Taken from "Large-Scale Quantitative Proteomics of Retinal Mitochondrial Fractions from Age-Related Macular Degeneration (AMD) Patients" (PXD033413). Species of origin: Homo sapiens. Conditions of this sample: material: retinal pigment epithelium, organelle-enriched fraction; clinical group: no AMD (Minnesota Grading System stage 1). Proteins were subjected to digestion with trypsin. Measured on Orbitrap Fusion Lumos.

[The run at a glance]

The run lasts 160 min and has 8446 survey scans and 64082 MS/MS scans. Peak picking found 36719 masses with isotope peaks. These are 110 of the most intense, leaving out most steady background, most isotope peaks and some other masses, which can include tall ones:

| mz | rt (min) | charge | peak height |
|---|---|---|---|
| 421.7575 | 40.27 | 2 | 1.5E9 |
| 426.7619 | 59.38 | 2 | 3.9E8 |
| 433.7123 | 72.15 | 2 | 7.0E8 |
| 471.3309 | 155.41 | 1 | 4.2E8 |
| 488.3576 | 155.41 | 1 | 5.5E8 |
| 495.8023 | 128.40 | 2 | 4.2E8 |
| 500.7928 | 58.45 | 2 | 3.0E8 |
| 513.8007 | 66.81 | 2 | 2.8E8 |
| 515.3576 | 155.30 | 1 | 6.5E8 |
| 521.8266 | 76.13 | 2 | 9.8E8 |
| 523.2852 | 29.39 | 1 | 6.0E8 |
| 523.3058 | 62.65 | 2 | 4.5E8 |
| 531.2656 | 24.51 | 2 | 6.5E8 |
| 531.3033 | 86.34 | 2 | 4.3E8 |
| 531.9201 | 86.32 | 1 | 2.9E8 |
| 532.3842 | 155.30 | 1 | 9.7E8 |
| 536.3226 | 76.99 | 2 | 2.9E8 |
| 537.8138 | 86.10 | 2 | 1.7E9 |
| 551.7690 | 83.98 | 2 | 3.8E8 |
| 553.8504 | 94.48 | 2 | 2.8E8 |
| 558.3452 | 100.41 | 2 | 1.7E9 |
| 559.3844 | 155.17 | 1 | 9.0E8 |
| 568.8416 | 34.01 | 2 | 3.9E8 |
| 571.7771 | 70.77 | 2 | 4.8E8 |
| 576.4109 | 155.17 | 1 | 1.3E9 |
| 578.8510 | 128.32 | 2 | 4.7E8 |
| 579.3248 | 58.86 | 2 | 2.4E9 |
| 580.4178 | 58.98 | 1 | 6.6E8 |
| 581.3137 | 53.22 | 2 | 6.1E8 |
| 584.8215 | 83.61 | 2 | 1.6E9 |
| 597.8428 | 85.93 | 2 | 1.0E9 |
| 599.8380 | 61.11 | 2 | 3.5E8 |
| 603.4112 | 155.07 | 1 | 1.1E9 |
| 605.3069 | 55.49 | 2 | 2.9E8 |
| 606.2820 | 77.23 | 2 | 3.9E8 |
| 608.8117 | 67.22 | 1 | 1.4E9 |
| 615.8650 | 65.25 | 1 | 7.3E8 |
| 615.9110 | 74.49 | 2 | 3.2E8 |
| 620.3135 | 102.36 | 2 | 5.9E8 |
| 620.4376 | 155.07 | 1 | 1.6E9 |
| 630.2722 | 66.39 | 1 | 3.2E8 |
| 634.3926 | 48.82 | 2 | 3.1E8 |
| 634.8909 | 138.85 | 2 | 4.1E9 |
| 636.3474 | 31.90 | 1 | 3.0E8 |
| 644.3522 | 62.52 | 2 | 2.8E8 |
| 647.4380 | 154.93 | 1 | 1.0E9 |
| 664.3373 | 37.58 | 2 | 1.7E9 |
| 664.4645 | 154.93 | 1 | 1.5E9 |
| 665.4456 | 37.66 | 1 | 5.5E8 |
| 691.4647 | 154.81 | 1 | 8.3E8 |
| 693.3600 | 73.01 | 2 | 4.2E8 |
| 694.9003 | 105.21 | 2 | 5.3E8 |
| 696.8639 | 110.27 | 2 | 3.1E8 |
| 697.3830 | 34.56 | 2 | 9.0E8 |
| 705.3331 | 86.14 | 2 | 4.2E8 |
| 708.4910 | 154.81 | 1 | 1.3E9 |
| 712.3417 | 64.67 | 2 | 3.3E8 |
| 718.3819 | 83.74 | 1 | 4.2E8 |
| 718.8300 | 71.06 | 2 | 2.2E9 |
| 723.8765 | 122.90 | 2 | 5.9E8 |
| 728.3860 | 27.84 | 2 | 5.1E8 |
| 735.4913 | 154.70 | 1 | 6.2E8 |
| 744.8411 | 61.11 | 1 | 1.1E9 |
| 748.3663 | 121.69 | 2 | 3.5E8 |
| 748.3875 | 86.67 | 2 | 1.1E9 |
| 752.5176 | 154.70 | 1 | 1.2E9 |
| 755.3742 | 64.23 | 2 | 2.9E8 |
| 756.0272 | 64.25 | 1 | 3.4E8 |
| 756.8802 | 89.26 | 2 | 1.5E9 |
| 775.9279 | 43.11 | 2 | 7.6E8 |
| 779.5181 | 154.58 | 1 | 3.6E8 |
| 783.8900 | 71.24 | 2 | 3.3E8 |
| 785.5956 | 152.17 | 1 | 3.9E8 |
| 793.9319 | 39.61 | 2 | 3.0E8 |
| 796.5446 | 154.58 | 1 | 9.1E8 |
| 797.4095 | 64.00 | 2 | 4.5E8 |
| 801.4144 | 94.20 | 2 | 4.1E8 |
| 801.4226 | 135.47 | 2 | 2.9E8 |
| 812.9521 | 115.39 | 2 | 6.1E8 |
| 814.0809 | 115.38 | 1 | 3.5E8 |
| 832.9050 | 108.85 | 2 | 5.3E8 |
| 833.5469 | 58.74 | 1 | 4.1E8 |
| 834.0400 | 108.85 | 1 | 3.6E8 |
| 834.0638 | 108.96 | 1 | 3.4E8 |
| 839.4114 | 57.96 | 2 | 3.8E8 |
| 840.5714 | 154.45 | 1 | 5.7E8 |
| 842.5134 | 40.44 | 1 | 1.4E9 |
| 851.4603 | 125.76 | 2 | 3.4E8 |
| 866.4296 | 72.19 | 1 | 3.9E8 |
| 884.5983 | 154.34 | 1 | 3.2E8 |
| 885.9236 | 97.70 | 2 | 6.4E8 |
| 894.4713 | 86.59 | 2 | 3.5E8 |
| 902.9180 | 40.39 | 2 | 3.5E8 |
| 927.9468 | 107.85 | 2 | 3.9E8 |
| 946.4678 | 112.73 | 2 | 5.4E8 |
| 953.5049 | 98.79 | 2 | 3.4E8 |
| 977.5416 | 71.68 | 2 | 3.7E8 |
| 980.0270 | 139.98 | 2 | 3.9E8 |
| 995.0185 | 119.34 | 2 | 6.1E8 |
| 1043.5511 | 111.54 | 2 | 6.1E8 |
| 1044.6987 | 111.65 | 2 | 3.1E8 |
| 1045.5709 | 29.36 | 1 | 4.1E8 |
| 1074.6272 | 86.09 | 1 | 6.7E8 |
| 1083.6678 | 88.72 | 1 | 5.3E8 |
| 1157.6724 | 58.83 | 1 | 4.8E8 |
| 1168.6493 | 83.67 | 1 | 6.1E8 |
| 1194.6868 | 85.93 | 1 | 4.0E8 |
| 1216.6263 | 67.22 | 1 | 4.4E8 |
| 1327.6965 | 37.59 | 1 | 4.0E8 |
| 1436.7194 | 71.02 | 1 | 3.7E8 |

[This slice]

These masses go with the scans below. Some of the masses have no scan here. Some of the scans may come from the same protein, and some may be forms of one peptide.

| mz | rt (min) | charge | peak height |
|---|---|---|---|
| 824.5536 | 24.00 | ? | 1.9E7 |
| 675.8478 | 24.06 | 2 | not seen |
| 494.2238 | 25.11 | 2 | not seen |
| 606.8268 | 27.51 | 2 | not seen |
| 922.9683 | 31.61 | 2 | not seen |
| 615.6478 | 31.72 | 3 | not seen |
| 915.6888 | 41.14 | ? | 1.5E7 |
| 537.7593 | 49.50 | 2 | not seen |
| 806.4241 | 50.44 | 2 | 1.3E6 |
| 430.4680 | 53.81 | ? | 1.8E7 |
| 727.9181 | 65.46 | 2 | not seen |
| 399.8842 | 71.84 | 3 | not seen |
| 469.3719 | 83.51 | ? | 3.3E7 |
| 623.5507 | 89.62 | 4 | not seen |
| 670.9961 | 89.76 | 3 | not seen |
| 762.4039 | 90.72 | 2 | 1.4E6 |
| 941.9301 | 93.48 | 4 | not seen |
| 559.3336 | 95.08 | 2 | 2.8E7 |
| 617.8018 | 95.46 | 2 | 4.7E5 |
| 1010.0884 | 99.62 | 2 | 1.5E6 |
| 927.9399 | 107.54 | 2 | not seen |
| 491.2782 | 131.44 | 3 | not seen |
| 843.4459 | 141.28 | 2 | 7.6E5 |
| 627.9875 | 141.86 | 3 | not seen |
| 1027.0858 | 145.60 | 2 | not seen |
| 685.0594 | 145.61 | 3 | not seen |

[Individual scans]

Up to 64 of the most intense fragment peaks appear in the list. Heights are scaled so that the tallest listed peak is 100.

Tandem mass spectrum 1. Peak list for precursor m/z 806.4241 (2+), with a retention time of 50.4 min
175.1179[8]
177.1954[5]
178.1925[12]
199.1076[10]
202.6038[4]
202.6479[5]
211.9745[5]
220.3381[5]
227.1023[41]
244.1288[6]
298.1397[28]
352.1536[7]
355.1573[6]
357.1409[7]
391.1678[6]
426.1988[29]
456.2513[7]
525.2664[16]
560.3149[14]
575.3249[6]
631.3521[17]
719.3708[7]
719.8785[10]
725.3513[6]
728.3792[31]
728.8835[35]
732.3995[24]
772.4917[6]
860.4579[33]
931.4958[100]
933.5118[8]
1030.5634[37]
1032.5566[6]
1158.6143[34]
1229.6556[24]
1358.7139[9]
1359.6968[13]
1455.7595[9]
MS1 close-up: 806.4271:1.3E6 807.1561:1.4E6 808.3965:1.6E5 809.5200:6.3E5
Likeliest peptide: GVPEAQVAQTAGSGLAR
Certainty: very strong, 99%
From: Phospholipid-transporting ATPase ABCA7 (ABCA7, Q8IZY2)
Annotated peaks:
mz,ion
175.1179,y(1)
199.1076,int(PE-CO)
227.1023,int(PE)
298.1397,int(PEA)
426.1988,int(PEAQ)
525.2664,int(PEAQV)
560.3149,y(6)
631.3521,y(7)
719.3708,y(15)-H2O++
719.8785,y(15)-H2O++ isotope
728.3792,y(15)++
728.8835,y(15)++ isotope
732.3995,y(8)
860.4579,y(9)
931.4958,y(10)
1030.5634,y(11)
1158.6143,y(12)
1229.6556,y(13)
1358.7139,y(14)
1455.7595,y(15)

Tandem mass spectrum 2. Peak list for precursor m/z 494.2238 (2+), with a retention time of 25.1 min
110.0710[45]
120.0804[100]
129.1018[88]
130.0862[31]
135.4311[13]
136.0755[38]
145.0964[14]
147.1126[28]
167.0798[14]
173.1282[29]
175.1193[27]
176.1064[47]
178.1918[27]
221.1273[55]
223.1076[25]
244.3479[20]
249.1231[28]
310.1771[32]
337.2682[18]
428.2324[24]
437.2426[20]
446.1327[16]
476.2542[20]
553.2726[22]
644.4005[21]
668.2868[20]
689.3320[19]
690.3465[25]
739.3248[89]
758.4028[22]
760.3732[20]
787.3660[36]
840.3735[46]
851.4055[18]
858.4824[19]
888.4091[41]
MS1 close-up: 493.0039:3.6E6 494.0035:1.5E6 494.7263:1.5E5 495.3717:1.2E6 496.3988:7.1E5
Likeliest peptide: FTADDQYK
Certainty: very strong, 99%
From: NBAS subunit of NRZ tethering complex (NBAS, A2RRP1)
Annotated peaks:
mz,ion
120.0804,immonium F
129.1018,y(1)-H2O
130.0862,y(1)-NH3
136.0755,immonium Y
147.1126,y(1)
221.1273,a(2)
249.1231,b(2)
310.1771,y(2)
668.2868,y(5)
739.3248,y(6)
840.3735,y(7)

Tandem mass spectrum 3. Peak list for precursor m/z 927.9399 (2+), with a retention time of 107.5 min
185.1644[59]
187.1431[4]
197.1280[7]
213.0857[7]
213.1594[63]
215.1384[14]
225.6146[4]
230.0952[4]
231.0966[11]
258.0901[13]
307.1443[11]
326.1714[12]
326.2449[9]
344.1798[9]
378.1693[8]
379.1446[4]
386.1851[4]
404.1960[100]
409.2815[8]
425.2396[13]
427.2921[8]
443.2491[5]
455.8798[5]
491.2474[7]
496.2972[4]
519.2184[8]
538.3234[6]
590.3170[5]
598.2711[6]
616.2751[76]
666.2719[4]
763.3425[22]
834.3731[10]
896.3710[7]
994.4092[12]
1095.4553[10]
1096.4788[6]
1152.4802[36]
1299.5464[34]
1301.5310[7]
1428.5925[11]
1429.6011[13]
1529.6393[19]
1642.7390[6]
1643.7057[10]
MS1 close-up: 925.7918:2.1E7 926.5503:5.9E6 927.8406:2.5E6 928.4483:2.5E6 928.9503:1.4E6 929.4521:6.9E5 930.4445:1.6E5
Likeliest peptide: IVITEFGTC[+57.0215]AFPDPC[+57.0215]K
Certainty: very strong, 99%
From: Retinoid isomerohydrolase (RPE65, Q16518)
Annotated peaks:
mz,ion
185.1644,a(2)
187.1431,int(IT-CO)
197.1280,int(IT-H2O)
213.0857,int(PD)
213.1594,b(2)
215.1384,int(IT)
230.0952,int(PC[+57.0215]-CO)
231.0966,int(TE)
258.0901,int(PC[+57.0215])
307.1443,y(2)
326.1714,int(ITE-H2O)
326.2449,b(3)
344.1798,int(ITE)
379.1446,int(C[+57.0215]AF)
386.1851,y(3)-H2O
404.1960,y(3)
409.2815,b(4)-H2O
427.2921,b(4)
443.2491,int(VITE)
491.2474,int(ITEF)
519.2184,y(4)
538.3234,b(5)-H2O
598.2711,y(5)-H2O
616.2751,y(5)
763.3425,y(6)
834.3731,y(7)
994.4092,y(8)
1095.4553,y(9)
1152.4802,y(10)
1299.5464,y(11)
1428.5925,y(12)
1429.6011,y(12) isotope
1529.6393,y(13)
1642.7390,y(14)

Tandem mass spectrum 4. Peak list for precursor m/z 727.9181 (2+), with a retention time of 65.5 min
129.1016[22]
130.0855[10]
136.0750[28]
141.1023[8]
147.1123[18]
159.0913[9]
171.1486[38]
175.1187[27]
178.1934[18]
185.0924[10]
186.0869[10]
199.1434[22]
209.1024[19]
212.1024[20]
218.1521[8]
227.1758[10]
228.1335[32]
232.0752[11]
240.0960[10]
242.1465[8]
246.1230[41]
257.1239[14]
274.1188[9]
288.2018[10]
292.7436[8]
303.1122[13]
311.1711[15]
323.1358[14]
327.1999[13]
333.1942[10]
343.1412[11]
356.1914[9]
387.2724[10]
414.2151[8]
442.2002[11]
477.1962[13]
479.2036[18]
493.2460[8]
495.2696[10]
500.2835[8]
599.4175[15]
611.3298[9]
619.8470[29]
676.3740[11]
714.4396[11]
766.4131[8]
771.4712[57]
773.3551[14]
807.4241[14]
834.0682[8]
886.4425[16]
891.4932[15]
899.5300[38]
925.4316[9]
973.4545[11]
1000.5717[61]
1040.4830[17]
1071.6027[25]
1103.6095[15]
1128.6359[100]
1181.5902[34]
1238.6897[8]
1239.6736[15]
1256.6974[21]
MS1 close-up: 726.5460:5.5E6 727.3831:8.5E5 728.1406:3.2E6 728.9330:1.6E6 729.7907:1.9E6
Likeliest peptide: VVQGATQGDVLVLR
Certainty: very strong, 99%
From: Phospholipid-transporting ATPase ABCA7 (ABCA7, Q8IZY2)
Annotated peaks:
mz,ion
171.1486,a(2)
175.1187,y(1)
186.0869,int(QG)
199.1434,b(2)
228.1335,int(VQ)
257.1239,int(QGA)
288.2018,y(2)
327.1999,b(3)
356.1914,int(VQGA)
387.2724,y(3)
599.4175,y(5)
619.8470,y(12)-H2O++
714.4396,y(6)
771.4712,y(7)
899.5300,y(8)
1000.5717,y(9)
1071.6027,y(10)
1128.6359,y(11)
1238.6897,y(12)-H2O
1239.6736,y(12)-NH3
1256.6974,y(12)

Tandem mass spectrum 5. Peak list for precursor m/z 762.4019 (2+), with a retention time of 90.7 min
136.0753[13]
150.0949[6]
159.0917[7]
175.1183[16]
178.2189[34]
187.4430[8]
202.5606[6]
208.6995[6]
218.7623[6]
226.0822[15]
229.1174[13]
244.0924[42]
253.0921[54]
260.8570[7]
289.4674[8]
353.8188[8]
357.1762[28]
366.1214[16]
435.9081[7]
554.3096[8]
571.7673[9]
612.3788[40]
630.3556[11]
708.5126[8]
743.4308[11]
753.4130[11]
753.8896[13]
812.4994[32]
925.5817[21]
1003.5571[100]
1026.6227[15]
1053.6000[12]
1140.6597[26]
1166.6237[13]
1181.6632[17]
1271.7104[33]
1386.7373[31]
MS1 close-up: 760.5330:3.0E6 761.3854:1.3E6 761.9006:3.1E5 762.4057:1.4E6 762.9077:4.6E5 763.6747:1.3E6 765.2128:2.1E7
Likeliest peptide: HDMNTLSLPLNIR
Certainty: very strong, 99%
From: Transmembrane and coiled-coil domain protein 3 (TMCC3, Q9ULS5)
Annotated peaks:
mz,ion
175.1183,y(1)
253.0921,b(2)
366.1214,b(3)-H2O
612.3788,y(5)
753.8896,p-NH3++
812.4994,y(7)
925.5817,y(8)
1026.6227,y(9)
1140.6597,y(10)
1271.7104,y(11)
1386.7373,y(12)

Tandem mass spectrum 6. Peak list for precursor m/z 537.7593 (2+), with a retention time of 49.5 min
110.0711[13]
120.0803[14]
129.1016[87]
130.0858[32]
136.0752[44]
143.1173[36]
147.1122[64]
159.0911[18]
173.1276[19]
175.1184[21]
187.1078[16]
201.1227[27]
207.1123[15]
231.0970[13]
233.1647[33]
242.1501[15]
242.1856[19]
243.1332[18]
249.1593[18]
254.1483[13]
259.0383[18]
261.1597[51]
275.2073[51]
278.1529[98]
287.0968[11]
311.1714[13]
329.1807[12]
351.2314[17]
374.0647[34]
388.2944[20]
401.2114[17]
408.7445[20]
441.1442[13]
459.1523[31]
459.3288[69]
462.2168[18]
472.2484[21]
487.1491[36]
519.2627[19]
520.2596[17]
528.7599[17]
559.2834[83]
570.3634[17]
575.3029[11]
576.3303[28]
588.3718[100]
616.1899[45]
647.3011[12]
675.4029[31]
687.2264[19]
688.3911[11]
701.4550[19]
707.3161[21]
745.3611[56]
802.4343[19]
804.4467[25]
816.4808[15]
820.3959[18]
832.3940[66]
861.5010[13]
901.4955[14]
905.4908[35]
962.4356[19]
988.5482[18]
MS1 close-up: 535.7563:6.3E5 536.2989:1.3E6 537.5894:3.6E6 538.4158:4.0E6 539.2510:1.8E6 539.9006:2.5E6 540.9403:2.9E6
Likeliest peptide: C[+39.9949]DDLEALKK
Certainty: moderate, 75%
Other possibilities: something else [very weak, 25%]
From: Integrin beta-1 (ITGB1, P05556), if the peptide is right
Annotated peaks:
mz,ion
129.1016,y(1)-H2O
130.0858,y(1)-NH3
147.1122,y(1)
259.0383,b(2)
275.2073,y(2)
351.2314,y(6)++
374.0647,b(3)
388.2944,y(3)
408.7445,y(7)++
459.1523,a(4)
459.3288,y(4)
487.1491,b(4)
528.7599,p-H2O++
570.3634,y(5)-H2O
588.3718,y(5)
616.1899,b(5)
687.2264,b(6)
701.4550,y(6)
816.4808,y(7)

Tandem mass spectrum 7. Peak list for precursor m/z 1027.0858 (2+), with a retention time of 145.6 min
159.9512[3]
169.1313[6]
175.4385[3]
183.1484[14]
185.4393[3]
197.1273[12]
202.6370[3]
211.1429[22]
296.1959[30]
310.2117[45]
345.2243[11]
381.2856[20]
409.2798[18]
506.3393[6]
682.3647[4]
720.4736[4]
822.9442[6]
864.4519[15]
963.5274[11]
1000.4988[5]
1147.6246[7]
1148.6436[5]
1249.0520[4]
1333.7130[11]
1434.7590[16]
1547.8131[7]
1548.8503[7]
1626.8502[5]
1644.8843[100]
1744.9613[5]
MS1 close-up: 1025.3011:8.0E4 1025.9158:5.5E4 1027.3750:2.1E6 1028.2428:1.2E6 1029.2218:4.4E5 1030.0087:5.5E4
Likeliest peptide: LPVVPITGEALVGFLSDLGR
Certainty: very strong, 99%
From: Retinal-specific phospholipid-transporting ATPase ABCA4 (ABCA4, P78363)
Annotated peaks:
mz,ion
169.1313,int(PV-CO)
183.1484,a(2)
197.1273,int(PV)
211.1429,b(2)
296.1959,int(PVV)
310.2117,b(3)
345.2243,y(3)
381.2856,a(4)
409.2798,b(4)
506.3393,b(5)
720.4736,b(7)
822.9442,y(16)++
864.4519,y(8)
963.5274,y(9)
1147.6246,y(11)
1333.7130,y(13)
1434.7590,y(14)
1547.8131,y(15)
1644.8843,y(16)

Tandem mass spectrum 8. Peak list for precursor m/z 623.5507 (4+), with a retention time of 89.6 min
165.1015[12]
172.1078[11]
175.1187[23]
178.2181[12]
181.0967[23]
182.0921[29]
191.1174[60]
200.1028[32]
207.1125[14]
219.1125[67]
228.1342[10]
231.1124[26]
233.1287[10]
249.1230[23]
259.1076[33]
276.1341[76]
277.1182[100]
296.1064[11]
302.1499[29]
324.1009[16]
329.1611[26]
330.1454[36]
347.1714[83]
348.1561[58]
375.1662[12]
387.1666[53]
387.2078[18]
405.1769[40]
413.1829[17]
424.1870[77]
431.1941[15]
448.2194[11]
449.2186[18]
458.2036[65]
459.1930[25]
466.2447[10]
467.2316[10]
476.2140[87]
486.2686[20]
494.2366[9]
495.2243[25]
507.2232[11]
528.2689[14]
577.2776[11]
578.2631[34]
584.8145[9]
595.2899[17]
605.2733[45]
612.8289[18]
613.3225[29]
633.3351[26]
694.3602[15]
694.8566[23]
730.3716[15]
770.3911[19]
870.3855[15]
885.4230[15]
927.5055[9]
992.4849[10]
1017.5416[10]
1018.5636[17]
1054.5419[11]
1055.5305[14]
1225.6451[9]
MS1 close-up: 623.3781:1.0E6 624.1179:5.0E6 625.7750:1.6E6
Likeliest peptide: YC[+57.0215]GKPYTYAYGLGLNHFVPDR
Certainty: strong, 90%
From: Retinoid isomerohydrolase (RPE65, Q16518)
Annotated peaks:
mz,ion
175.1187,y(1)
296.1064,a(2)
324.1009,b(2)
486.2686,y(4)
612.8289,y(11)++
633.3351,y(5)
694.3602,y(12)++
694.8566,y(12)++ isotope
770.3911,y(6)
870.3855,b(7)
1054.5419,y(9)

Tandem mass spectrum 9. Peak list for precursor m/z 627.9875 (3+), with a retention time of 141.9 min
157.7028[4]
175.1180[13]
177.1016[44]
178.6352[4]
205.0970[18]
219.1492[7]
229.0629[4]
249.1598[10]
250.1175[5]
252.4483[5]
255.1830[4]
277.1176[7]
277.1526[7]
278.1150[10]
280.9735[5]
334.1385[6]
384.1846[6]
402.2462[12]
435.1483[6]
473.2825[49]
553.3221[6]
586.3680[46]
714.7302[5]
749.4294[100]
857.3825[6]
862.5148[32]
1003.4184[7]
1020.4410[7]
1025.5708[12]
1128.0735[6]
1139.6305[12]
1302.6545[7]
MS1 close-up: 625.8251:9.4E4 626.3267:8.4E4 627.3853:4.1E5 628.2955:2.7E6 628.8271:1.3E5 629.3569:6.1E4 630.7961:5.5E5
Likeliest peptide: GFEFVYNYLYLANLR
Certainty: very strong, 99%
From: Retinoid isomerohydrolase (RPE65, Q16518)
Annotated peaks:
mz,ion
175.1180,y(1)
177.1016,a(2)
205.0970,b(2)
249.1598,int(YL-CO)
250.1175,int(YN-CO)
277.1176,int(FE)
277.1526,int(YL)
278.1150,int(YN)
334.1385,b(3)
402.2462,y(3)
473.2825,y(4)
586.3680,y(5)
749.4294,y(6)
857.3825,b(7)
862.5148,y(7)
1003.4184,b(8)-NH3
1020.4410,b(8)
1025.5708,y(8)
1139.6305,y(9)

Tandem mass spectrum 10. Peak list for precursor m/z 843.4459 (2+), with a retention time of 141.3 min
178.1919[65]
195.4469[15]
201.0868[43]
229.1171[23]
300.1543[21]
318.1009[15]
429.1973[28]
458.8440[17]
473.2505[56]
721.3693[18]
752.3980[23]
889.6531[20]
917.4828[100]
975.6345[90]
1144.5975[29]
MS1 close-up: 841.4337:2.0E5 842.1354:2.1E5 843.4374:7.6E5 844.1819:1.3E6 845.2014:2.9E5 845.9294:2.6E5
Likeliest peptide: AEVEINIPVTFHGLF
Certainty: very strong, 99%
From: Retinoid isomerohydrolase (RPE65, Q16518)
Annotated peaks:
mz,ion
201.0868,b(2)
229.1171,int(EV)
300.1543,b(3)
429.1973,b(4)
473.2505,y(4)
721.3693,y(6)
752.3980,b(14)-NH3++
917.4828,y(8)

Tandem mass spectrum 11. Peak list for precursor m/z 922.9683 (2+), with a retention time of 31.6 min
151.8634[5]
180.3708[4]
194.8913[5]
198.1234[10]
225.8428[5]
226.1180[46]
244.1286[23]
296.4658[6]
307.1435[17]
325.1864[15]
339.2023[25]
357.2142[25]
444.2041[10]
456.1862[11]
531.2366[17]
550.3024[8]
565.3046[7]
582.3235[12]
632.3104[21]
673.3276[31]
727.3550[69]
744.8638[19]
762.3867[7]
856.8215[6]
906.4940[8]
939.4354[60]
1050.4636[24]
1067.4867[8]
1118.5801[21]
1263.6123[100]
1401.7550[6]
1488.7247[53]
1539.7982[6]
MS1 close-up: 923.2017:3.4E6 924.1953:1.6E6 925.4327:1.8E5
Likeliest peptide: DKLPQPVQPDPVSHC[+57.0215]K
Certainty: very strong, 99%
From: Integrin beta-1 (ITGB1, P05556)
Annotated peaks:
mz,ion
226.1180,b(2)-H2O
244.1286,b(2)
307.1435,y(2)
325.1864,int(QPV)
339.2023,b(3)-H2O
357.2142,b(3)
444.2041,y(3)
531.2366,y(4)
565.3046,b(5)-NH3
582.3235,b(5)
632.3104,y(11)++
727.3550,y(6)
744.8638,y(13)++
906.4940,b(8)
939.4354,y(8)
1050.4636,y(9)-NH3
1067.4867,y(9)
1118.5801,b(10)
1263.6123,y(11)
1488.7247,y(13)

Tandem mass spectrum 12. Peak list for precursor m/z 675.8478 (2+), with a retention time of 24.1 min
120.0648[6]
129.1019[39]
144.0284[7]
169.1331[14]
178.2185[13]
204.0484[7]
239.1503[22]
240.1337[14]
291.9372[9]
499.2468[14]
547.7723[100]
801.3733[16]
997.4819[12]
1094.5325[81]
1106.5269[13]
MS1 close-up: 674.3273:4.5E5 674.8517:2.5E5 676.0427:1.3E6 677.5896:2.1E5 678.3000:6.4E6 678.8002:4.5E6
Likeliest peptide: KQPPVSESHWR
Certainty: strong, 90%
From: NBAS subunit of NRZ tethering complex (NBAS, A2RRP1)
Annotated peaks:
mz,ion
239.1503,b(2)-H2O
240.1337,b(2)-NH3
499.2468,y(8)++
547.7723,y(9)++
801.3733,y(6)
997.4819,y(8)
1094.5325,y(9)

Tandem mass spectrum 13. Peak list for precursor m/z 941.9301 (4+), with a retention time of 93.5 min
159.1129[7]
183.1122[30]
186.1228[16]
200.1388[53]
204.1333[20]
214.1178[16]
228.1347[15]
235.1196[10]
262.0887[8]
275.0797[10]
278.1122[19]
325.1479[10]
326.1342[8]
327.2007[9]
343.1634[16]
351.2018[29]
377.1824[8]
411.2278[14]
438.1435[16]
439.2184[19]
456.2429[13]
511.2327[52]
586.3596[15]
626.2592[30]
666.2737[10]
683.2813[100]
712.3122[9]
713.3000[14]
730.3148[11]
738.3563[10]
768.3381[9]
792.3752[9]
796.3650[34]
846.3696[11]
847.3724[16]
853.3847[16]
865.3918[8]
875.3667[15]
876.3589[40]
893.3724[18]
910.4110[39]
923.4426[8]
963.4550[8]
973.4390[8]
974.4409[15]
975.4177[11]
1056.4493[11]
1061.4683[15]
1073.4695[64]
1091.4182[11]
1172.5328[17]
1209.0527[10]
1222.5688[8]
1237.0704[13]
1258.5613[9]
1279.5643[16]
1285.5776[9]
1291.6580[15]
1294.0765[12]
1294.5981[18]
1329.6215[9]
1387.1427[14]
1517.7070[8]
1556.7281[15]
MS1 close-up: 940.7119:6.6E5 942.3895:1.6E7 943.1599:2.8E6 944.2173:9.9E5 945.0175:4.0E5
Likeliest peptide: QVDLC[+57.0215]NYVSVNGATAHPHIENDGTVYNIGN[+0.9840]C[+57.0215]FGK
Certainty: very strong, 99%
From: Retinoid isomerohydrolase (RPE65, Q16518)
Annotated peaks:
mz,ion
186.1228,y(2)-H2O
200.1388,a(2)
204.1333,y(2)
214.1178,int(VN)
228.1347,b(2)
235.1196,int(HP)
275.0797,int(C[+57.0215]N)
278.1122,int(NY)
325.1479,b(3)-H2O
326.1342,b(3)-NH3
343.1634,b(3)
351.2018,y(3)
377.1824,int(NYV)
438.1435,int(C[+57.0215]NY)
439.2184,b(4)-NH3
456.2429,b(4)
511.2327,y(4)
626.2592,y(5)
683.2813,y(6)
712.3122,b(6)-H2O
713.3000,b(6)-NH3
730.3148,b(6)
796.3650,y(7)
865.3918,b(16)++
875.3667,b(7)-H2O
876.3589,b(7)-NH3
893.3724,b(7)
910.4110,y(8)
973.4390,b(18)-H2O++
974.4409,b(8)-H2O
975.4177,b(8)-NH3
1056.4493,y(9)-NH3
1061.4683,b(9)-H2O
1073.4695,y(9)
1172.5328,y(10)
1209.0527,b(22)-H2O++
1237.0704,y(23)++
1285.5776,y(24)-NH3++
1294.0765,y(24)++
1387.1427,y(26)++

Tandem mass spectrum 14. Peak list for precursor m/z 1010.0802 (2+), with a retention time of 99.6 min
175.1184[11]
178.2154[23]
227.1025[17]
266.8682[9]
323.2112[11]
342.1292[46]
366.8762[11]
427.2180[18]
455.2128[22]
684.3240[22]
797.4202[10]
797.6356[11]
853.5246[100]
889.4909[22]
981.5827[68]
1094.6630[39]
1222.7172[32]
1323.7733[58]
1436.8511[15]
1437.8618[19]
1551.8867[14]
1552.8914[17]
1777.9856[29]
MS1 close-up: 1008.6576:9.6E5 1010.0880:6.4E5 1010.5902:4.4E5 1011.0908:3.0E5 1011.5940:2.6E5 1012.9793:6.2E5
Likeliest peptide: LKPEDITQIQPQQLVLR
Certainty: very strong, 99%
From: Integrin beta-1 (ITGB1, P05556)
Annotated peaks:
mz,ion
175.1184,y(1)
227.1025,int(PE)
342.1292,int(PED)
455.2128,int(PEDI)
853.5246,y(7)
889.4909,y(15)++
981.5827,y(8)
1094.6630,y(9)
1222.7172,y(10)
1323.7733,y(11)
1436.8511,y(12)
1437.8618,y(12) isotope
1551.8867,y(13)
1552.8914,y(13) isotope
1777.9856,y(15)

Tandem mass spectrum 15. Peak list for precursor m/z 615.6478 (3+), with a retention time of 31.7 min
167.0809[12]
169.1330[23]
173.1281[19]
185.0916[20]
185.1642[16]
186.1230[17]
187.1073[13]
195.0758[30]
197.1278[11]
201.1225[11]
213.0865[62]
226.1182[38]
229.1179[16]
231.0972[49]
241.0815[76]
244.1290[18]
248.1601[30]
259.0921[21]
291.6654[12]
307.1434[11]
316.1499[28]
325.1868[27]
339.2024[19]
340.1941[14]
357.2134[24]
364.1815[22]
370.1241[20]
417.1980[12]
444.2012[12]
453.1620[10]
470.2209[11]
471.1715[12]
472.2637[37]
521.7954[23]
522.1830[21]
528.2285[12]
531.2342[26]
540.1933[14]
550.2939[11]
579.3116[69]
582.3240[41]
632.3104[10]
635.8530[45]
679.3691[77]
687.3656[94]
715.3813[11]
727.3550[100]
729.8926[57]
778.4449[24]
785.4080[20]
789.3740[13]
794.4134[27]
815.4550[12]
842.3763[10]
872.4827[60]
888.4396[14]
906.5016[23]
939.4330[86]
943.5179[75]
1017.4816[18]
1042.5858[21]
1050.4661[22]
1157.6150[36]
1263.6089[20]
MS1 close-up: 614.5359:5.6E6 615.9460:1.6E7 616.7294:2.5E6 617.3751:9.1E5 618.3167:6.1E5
The same neutral mass as scan 11, at another charge and at about the same time. The peaks in common include scan 11's b(8), y(2), y(3), y(4), y(6), y(8), y(11) and y(11)++.
Likeliest peptide: DKLPQPVQPDPVSHC[+57.0215]K
Certainty: very strong, 99%
From: Integrin beta-1 (ITGB1, P05556)
Annotated peaks:
mz,ion
226.1182,b(2)-H2O
244.1290,b(2)
291.6654,b(5)++
307.1434,y(2)
325.1868,int(QPV)
339.2024,b(3)-H2O
340.1941,b(6)++
357.2134,b(3)
364.1815,y(6)++
444.2012,y(3)
470.2209,y(8)++
531.2342,y(4)
550.2939,int(PQPVQ)
582.3240,b(5)
632.3104,y(11)++
727.3550,y(6)
778.4449,b(7)
842.3763,y(7)
906.5016,b(8)
939.4330,y(8)
1050.4661,y(9)-NH3
1263.6089,y(11)
Probable co-eluting peptide: EEETSIDVAGKPNEVTK/3 at m/z 615.97, with y(2) 248.1601, b(2) 259.0921, y(6) 687.3656, y(8) 872.4827, y(9) 943.5179, y(10) 1042.5858, y(11) 1157.6150

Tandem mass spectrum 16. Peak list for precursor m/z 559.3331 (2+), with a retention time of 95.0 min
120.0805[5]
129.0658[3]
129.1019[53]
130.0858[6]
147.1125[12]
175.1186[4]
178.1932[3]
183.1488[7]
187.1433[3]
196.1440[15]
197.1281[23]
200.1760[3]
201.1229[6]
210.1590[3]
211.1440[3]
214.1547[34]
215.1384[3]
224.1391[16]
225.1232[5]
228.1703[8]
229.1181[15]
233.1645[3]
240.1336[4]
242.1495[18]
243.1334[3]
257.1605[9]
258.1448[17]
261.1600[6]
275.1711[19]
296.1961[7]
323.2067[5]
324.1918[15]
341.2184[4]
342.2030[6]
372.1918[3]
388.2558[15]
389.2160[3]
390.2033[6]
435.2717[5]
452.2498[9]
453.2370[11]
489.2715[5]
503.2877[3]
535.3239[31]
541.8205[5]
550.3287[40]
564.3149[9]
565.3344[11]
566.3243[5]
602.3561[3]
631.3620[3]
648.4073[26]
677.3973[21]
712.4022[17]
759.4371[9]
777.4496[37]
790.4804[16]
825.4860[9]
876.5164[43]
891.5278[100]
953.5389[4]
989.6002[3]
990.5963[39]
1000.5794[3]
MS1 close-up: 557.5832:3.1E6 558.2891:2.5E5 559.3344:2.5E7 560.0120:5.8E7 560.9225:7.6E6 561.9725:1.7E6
Likeliest peptide: QLVEIFLQK
Certainty: very strong, 99%
From: Zinc transporter ZIP12 (SLC39A12, Q504Y0)
Annotated peaks:
mz,ion
120.0805,immonium F
129.1019,y(1)-H2O
130.0858,y(1)-NH3
147.1125,y(1)
201.1229,int(VE-CO)
214.1547,a(2)
215.1384,int(EI-CO)
224.1391,b(2)-H2O
225.1232,b(2)-NH3
229.1181,int(VE)
233.1645,int(IF-CO)
242.1495,b(2)
243.1334,int(EI)
257.1605,y(2)-H2O
258.1448,y(2)-NH3
261.1600,int(IF)
275.1711,y(2)
323.2067,b(3)-H2O
324.1918,b(3)-NH3
341.2184,b(3)
342.2030,int(LVE)
372.1918,int(EIF-H2O)
388.2558,y(3)
389.2160,int(FLQ)
390.2033,int(EIF)
452.2498,b(4)-H2O
453.2370,b(4)-NH3
489.2715,int(VEIF)
503.2877,int(EIFL)
535.3239,y(4)
550.3287,p-H2O++
565.3344,b(5)-H2O
648.4073,y(5)
712.4022,b(6)-H2O
759.4371,y(6)-H2O
777.4496,y(6)
825.4860,b(7)-H2O
876.5164,y(7)
953.5389,b(8)-H2O
989.6002,y(8)
Probable co-eluting peptide: KVTILELFR/2 at m/z 559.85, with y(1) 175.1186, b(2) 228.1703, y(3) 435.2717, y(4) 564.3149, y(5) 677.3973, y(6) 790.4804, y(7) 891.5278, y(8) 990.5963

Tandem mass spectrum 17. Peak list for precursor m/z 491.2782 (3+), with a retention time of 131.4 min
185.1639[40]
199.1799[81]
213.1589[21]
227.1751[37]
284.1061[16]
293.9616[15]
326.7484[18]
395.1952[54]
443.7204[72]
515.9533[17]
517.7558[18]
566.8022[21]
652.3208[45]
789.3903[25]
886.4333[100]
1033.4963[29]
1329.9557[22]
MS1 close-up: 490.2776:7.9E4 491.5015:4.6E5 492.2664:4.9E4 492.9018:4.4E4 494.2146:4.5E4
Likeliest peptide: LLIVFPHFC[+57.0215]LGR
Certainty: strong, 90%
From: Retinal-specific phospholipid-transporting ATPase ABCA4 (ABCA4, P78363)
Annotated peaks:
mz,ion
185.1639,int(IV-CO)
199.1799,a(2)
213.1589,int(IV)
227.1751,b(2)
395.1952,y(6)++
443.7204,y(7)++
652.3208,y(5)
789.3903,y(6)
886.4333,y(7)
1033.4963,y(8)

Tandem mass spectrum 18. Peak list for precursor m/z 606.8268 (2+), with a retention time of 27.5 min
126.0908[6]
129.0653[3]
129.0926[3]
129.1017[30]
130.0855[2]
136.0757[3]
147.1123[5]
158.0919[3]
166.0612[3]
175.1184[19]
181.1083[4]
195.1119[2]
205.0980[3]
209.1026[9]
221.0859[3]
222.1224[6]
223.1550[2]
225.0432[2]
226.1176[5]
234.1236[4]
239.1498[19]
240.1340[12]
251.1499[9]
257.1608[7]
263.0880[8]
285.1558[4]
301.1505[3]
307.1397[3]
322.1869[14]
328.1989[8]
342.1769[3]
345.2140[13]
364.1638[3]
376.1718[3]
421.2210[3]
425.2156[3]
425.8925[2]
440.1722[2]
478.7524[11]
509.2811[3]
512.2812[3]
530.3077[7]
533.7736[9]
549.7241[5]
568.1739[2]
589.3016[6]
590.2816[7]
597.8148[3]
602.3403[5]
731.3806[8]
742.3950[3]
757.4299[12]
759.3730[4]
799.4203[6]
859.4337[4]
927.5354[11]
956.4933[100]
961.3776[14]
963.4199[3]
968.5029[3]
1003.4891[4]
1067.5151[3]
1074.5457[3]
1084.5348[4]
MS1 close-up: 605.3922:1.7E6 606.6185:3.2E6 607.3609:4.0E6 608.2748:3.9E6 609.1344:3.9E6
Likeliest peptide: KQPQEAAVWR
Certainty: very strong, 99%
From: Prenylcysteine oxidase 1-like (PCYOX1L, Q8NBM8)
Annotated peaks:
mz,ion
158.0919,y(1)-NH3
175.1184,y(1)
226.1176,int(QP)
239.1498,b(2)-H2O
240.1340,b(2)-NH3
257.1608,b(2)
421.2210,y(7)-H2O++
478.7524,y(8)++
533.7736,y(9)-H2O++
597.8148,p-H2O++
602.3403,y(5)
731.3806,y(6)
859.4337,y(7)
956.4933,y(8)
1067.5151,y(9)-NH3

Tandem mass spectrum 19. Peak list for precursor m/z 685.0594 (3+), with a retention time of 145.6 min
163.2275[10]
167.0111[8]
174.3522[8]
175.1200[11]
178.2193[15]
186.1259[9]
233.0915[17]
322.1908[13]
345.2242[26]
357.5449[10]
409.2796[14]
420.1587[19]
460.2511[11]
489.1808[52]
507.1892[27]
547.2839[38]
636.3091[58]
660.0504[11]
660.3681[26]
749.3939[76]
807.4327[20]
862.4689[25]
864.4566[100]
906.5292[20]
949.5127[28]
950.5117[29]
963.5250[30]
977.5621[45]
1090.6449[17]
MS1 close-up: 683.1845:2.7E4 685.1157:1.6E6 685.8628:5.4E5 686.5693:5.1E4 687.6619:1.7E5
The same neutral mass as scan 7, at another charge and at about the same time. Shared peaks include that scan's b(4), y(3), y(8) and y(9).
Likeliest peptide: LPVVPITGEALVGFLSDLGR
Certainty: very strong, 99%
From: Retinal-specific phospholipid-transporting ATPase ABCA4 (ABCA4, P78363)
Annotated peaks:
mz,ion
175.1200,y(1)
345.2242,y(3)
409.2796,b(4)
460.2511,y(4)
547.2839,y(5)
660.3681,y(6)
807.4327,y(7)
864.4566,y(8)
906.5292,b(9)
963.5250,y(9)
977.5621,b(10)
1090.6449,b(11)

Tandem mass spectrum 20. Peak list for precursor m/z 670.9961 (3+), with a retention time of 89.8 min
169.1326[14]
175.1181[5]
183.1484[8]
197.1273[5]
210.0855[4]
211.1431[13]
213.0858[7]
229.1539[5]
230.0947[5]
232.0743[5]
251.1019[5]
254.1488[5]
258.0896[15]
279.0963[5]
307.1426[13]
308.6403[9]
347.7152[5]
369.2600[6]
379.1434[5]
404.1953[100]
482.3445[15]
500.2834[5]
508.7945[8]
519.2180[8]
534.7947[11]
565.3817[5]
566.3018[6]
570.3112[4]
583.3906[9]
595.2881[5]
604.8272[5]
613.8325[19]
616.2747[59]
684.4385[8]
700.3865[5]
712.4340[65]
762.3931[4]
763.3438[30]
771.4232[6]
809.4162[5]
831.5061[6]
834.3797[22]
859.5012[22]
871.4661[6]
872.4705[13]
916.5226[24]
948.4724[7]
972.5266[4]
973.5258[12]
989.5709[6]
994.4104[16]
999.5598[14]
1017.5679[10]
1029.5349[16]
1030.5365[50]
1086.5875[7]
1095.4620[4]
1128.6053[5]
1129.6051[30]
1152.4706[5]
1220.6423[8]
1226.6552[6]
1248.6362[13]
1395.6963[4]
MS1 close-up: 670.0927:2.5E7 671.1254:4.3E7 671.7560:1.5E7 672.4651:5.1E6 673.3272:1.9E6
Compared with scan 3, the neutral mass is about 156.10 Da heavier. Shared peaks include that scan's y(3), y(4), y(5), y(6), y(7), y(8), y(9) and y(10). Shifted by that mass: scan 3's b(2) to 369.2600 (b(3) here), b(3) to 482.3445 (b(4) here), b(4) to 583.3906 (b(5) here).
Likeliest peptide: RIVITEFGTC[+57.0215]AFPDPC[+57.0215]K
Certainty: very strong, 99%
From: Retinoid isomerohydrolase (RPE65, Q16518)
Annotated peaks:
mz,ion
213.0858,int(PD)
230.0947,int(PC[+57.0215]-CO)
232.0743,int(C[+57.0215]A)
258.0896,int(PC[+57.0215])
307.1426,y(2)
308.6403,y(5)++
347.7152,b(6)-H2O++
369.2600,b(3)
379.1434,int(C[+57.0215]AF)
404.1953,y(3)
482.3445,b(4)
500.2834,b(9)-H2O++
519.2180,y(4)
565.3817,b(5)-H2O
583.3906,b(5)
616.2747,y(5)
684.4385,a(6)
712.4340,b(6)
763.3438,y(6)
831.5061,a(7)
834.3797,y(7)
859.5012,b(7)
916.5226,b(8)
989.5709,a(9)
994.4104,y(8)
999.5598,b(9)-H2O
1017.5679,b(9)
1095.4620,y(9)
1152.4706,y(10)
1220.6423,a(11)
1248.6362,b(11)
1395.6963,b(12)

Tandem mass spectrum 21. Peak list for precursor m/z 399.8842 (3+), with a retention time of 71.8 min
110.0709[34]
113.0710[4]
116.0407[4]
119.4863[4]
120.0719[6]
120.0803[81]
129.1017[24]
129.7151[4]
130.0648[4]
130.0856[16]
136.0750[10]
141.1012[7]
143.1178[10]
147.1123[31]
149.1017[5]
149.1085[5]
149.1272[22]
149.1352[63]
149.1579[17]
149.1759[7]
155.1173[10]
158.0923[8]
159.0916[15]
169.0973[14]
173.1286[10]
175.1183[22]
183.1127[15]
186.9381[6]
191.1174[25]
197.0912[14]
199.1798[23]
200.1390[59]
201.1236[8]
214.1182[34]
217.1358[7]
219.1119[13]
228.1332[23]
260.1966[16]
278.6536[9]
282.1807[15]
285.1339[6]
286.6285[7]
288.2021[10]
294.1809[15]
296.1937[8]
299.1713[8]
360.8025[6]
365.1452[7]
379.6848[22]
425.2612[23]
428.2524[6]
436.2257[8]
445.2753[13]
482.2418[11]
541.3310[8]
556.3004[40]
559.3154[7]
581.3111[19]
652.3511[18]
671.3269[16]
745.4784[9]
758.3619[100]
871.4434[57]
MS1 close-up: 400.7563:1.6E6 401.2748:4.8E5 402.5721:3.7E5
Likeliest peptide: VNILSDMHLR
Certainty: very strong, 99%
From: RNA-binding protein FXR1 (FXR1, P51114)
Annotated peaks:
mz,ion
110.0709,immonium H
158.0923,y(1)-NH3
175.1183,y(1)
197.0912,b(2)-NH3
214.1182,b(2)
278.6536,y(4)++
288.2021,y(2)
379.6848,y(6)++
425.2612,y(3)
428.2524,int(NILS)
436.2257,y(7)++
556.3004,y(4)
671.3269,y(5)
758.3619,y(6)
871.4434,y(7)

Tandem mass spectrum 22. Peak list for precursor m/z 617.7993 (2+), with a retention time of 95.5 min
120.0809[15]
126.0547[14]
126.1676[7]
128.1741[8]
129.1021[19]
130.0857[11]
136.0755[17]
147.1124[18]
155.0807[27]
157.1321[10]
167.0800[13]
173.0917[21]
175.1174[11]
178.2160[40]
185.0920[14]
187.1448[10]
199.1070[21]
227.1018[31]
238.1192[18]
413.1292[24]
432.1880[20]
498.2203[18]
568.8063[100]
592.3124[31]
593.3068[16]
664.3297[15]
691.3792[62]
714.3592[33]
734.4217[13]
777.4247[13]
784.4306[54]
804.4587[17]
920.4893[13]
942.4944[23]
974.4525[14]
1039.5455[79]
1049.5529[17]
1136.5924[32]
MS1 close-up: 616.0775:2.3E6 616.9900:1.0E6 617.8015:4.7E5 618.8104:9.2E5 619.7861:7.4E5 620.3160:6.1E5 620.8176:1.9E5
Likeliest peptide: no reliable match

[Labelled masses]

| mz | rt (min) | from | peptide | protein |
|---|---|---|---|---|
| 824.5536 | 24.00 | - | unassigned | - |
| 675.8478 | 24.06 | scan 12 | KQPPVSESHWR | NBAS |
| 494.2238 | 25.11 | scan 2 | FTADDQYK | NBAS |
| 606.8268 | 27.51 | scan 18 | KQPQEAAVWR | PCYOX1L |
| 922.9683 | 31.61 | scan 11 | DKLPQPVQPDPVSHC[+57.0215]K | ITGB1 |
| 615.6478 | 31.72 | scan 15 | DKLPQPVQPDPVSHC[+57.0215]K | ITGB1 |
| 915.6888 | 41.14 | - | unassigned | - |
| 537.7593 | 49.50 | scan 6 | C[+39.9949]DDLEALKK (uncertain) | ITGB1, if the peptide is right |
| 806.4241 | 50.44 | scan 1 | GVPEAQVAQTAGSGLAR | ABCA7 |
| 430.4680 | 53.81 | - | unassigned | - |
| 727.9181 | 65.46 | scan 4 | VVQGATQGDVLVLR | ABCA7 |
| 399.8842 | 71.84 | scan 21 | VNILSDMHLR | FXR1 |
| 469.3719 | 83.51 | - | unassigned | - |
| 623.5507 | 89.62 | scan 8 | YC[+57.0215]GKPYTYAYGLGLNHFVPDR | RPE65 |
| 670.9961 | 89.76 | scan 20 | RIVITEFGTC[+57.0215]AFPDPC[+57.0215]K | RPE65 |
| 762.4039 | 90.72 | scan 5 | HDMNTLSLPLNIR | TMCC3 |
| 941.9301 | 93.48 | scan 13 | QVDLC[+57.0215]NYVSVNGATAHPHIENDGTVYNIGN[+0.9840]C[+57.0215]FGK | RPE65 |
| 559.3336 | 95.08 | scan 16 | QLVEIFLQK | SLC39A12 |
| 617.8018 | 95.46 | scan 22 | unassigned | - |
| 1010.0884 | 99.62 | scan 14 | LKPEDITQIQPQQLVLR | ITGB1 |
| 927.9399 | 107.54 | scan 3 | IVITEFGTC[+57.0215]AFPDPC[+57.0215]K | RPE65 |
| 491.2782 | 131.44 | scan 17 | LLIVFPHFC[+57.0215]LGR | ABCA4 |
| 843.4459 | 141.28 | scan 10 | AEVEINIPVTFHGLF | RPE65 |
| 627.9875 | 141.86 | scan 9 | GFEFVYNYLYLANLR | RPE65 |
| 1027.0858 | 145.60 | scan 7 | LPVVPITGEALVGFLSDLGR | ABCA4 |
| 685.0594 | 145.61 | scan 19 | LPVVPITGEALVGFLSDLGR | ABCA4 |

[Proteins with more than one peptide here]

- Scans 1 and 4: 2 peptides of Phospholipid-transporting ATPase ABCA7 (ABCA7, Q8IZY2). These scans cover residues 1783-1796 and 1896-1912 of its 2146 residues.
- Scans 2 and 12: 2 peptides of NBAS subunit of NRZ tethering complex (NBAS, A2RRP1). These scans cover residues 1086-1096 and 1660-1667 of its 2371 residues.
- Scans 3, 8, 9, 10, 13 and 20: 6 peptides of Retinoid isomerohydrolase (RPE65, Q16518). These scans cover residues 97-113, 165-198, 333-347, 426-446 and 516-530 of its 533 residues.
- Scans 7, 17 and 19: 2 peptides of Retinal-specific phospholipid-transporting ATPase ABCA4 (ABCA4, P78363). These scans cover residues 1566-1585 and 1832-1843 of its 2273 residues.
- Scans 11, 14 and 15: 2 peptides of Integrin beta-1 (ITGB1, P05556). These scans cover residues 106-122 and 677-692 of its 798 residues. Scan 6 may belong here too.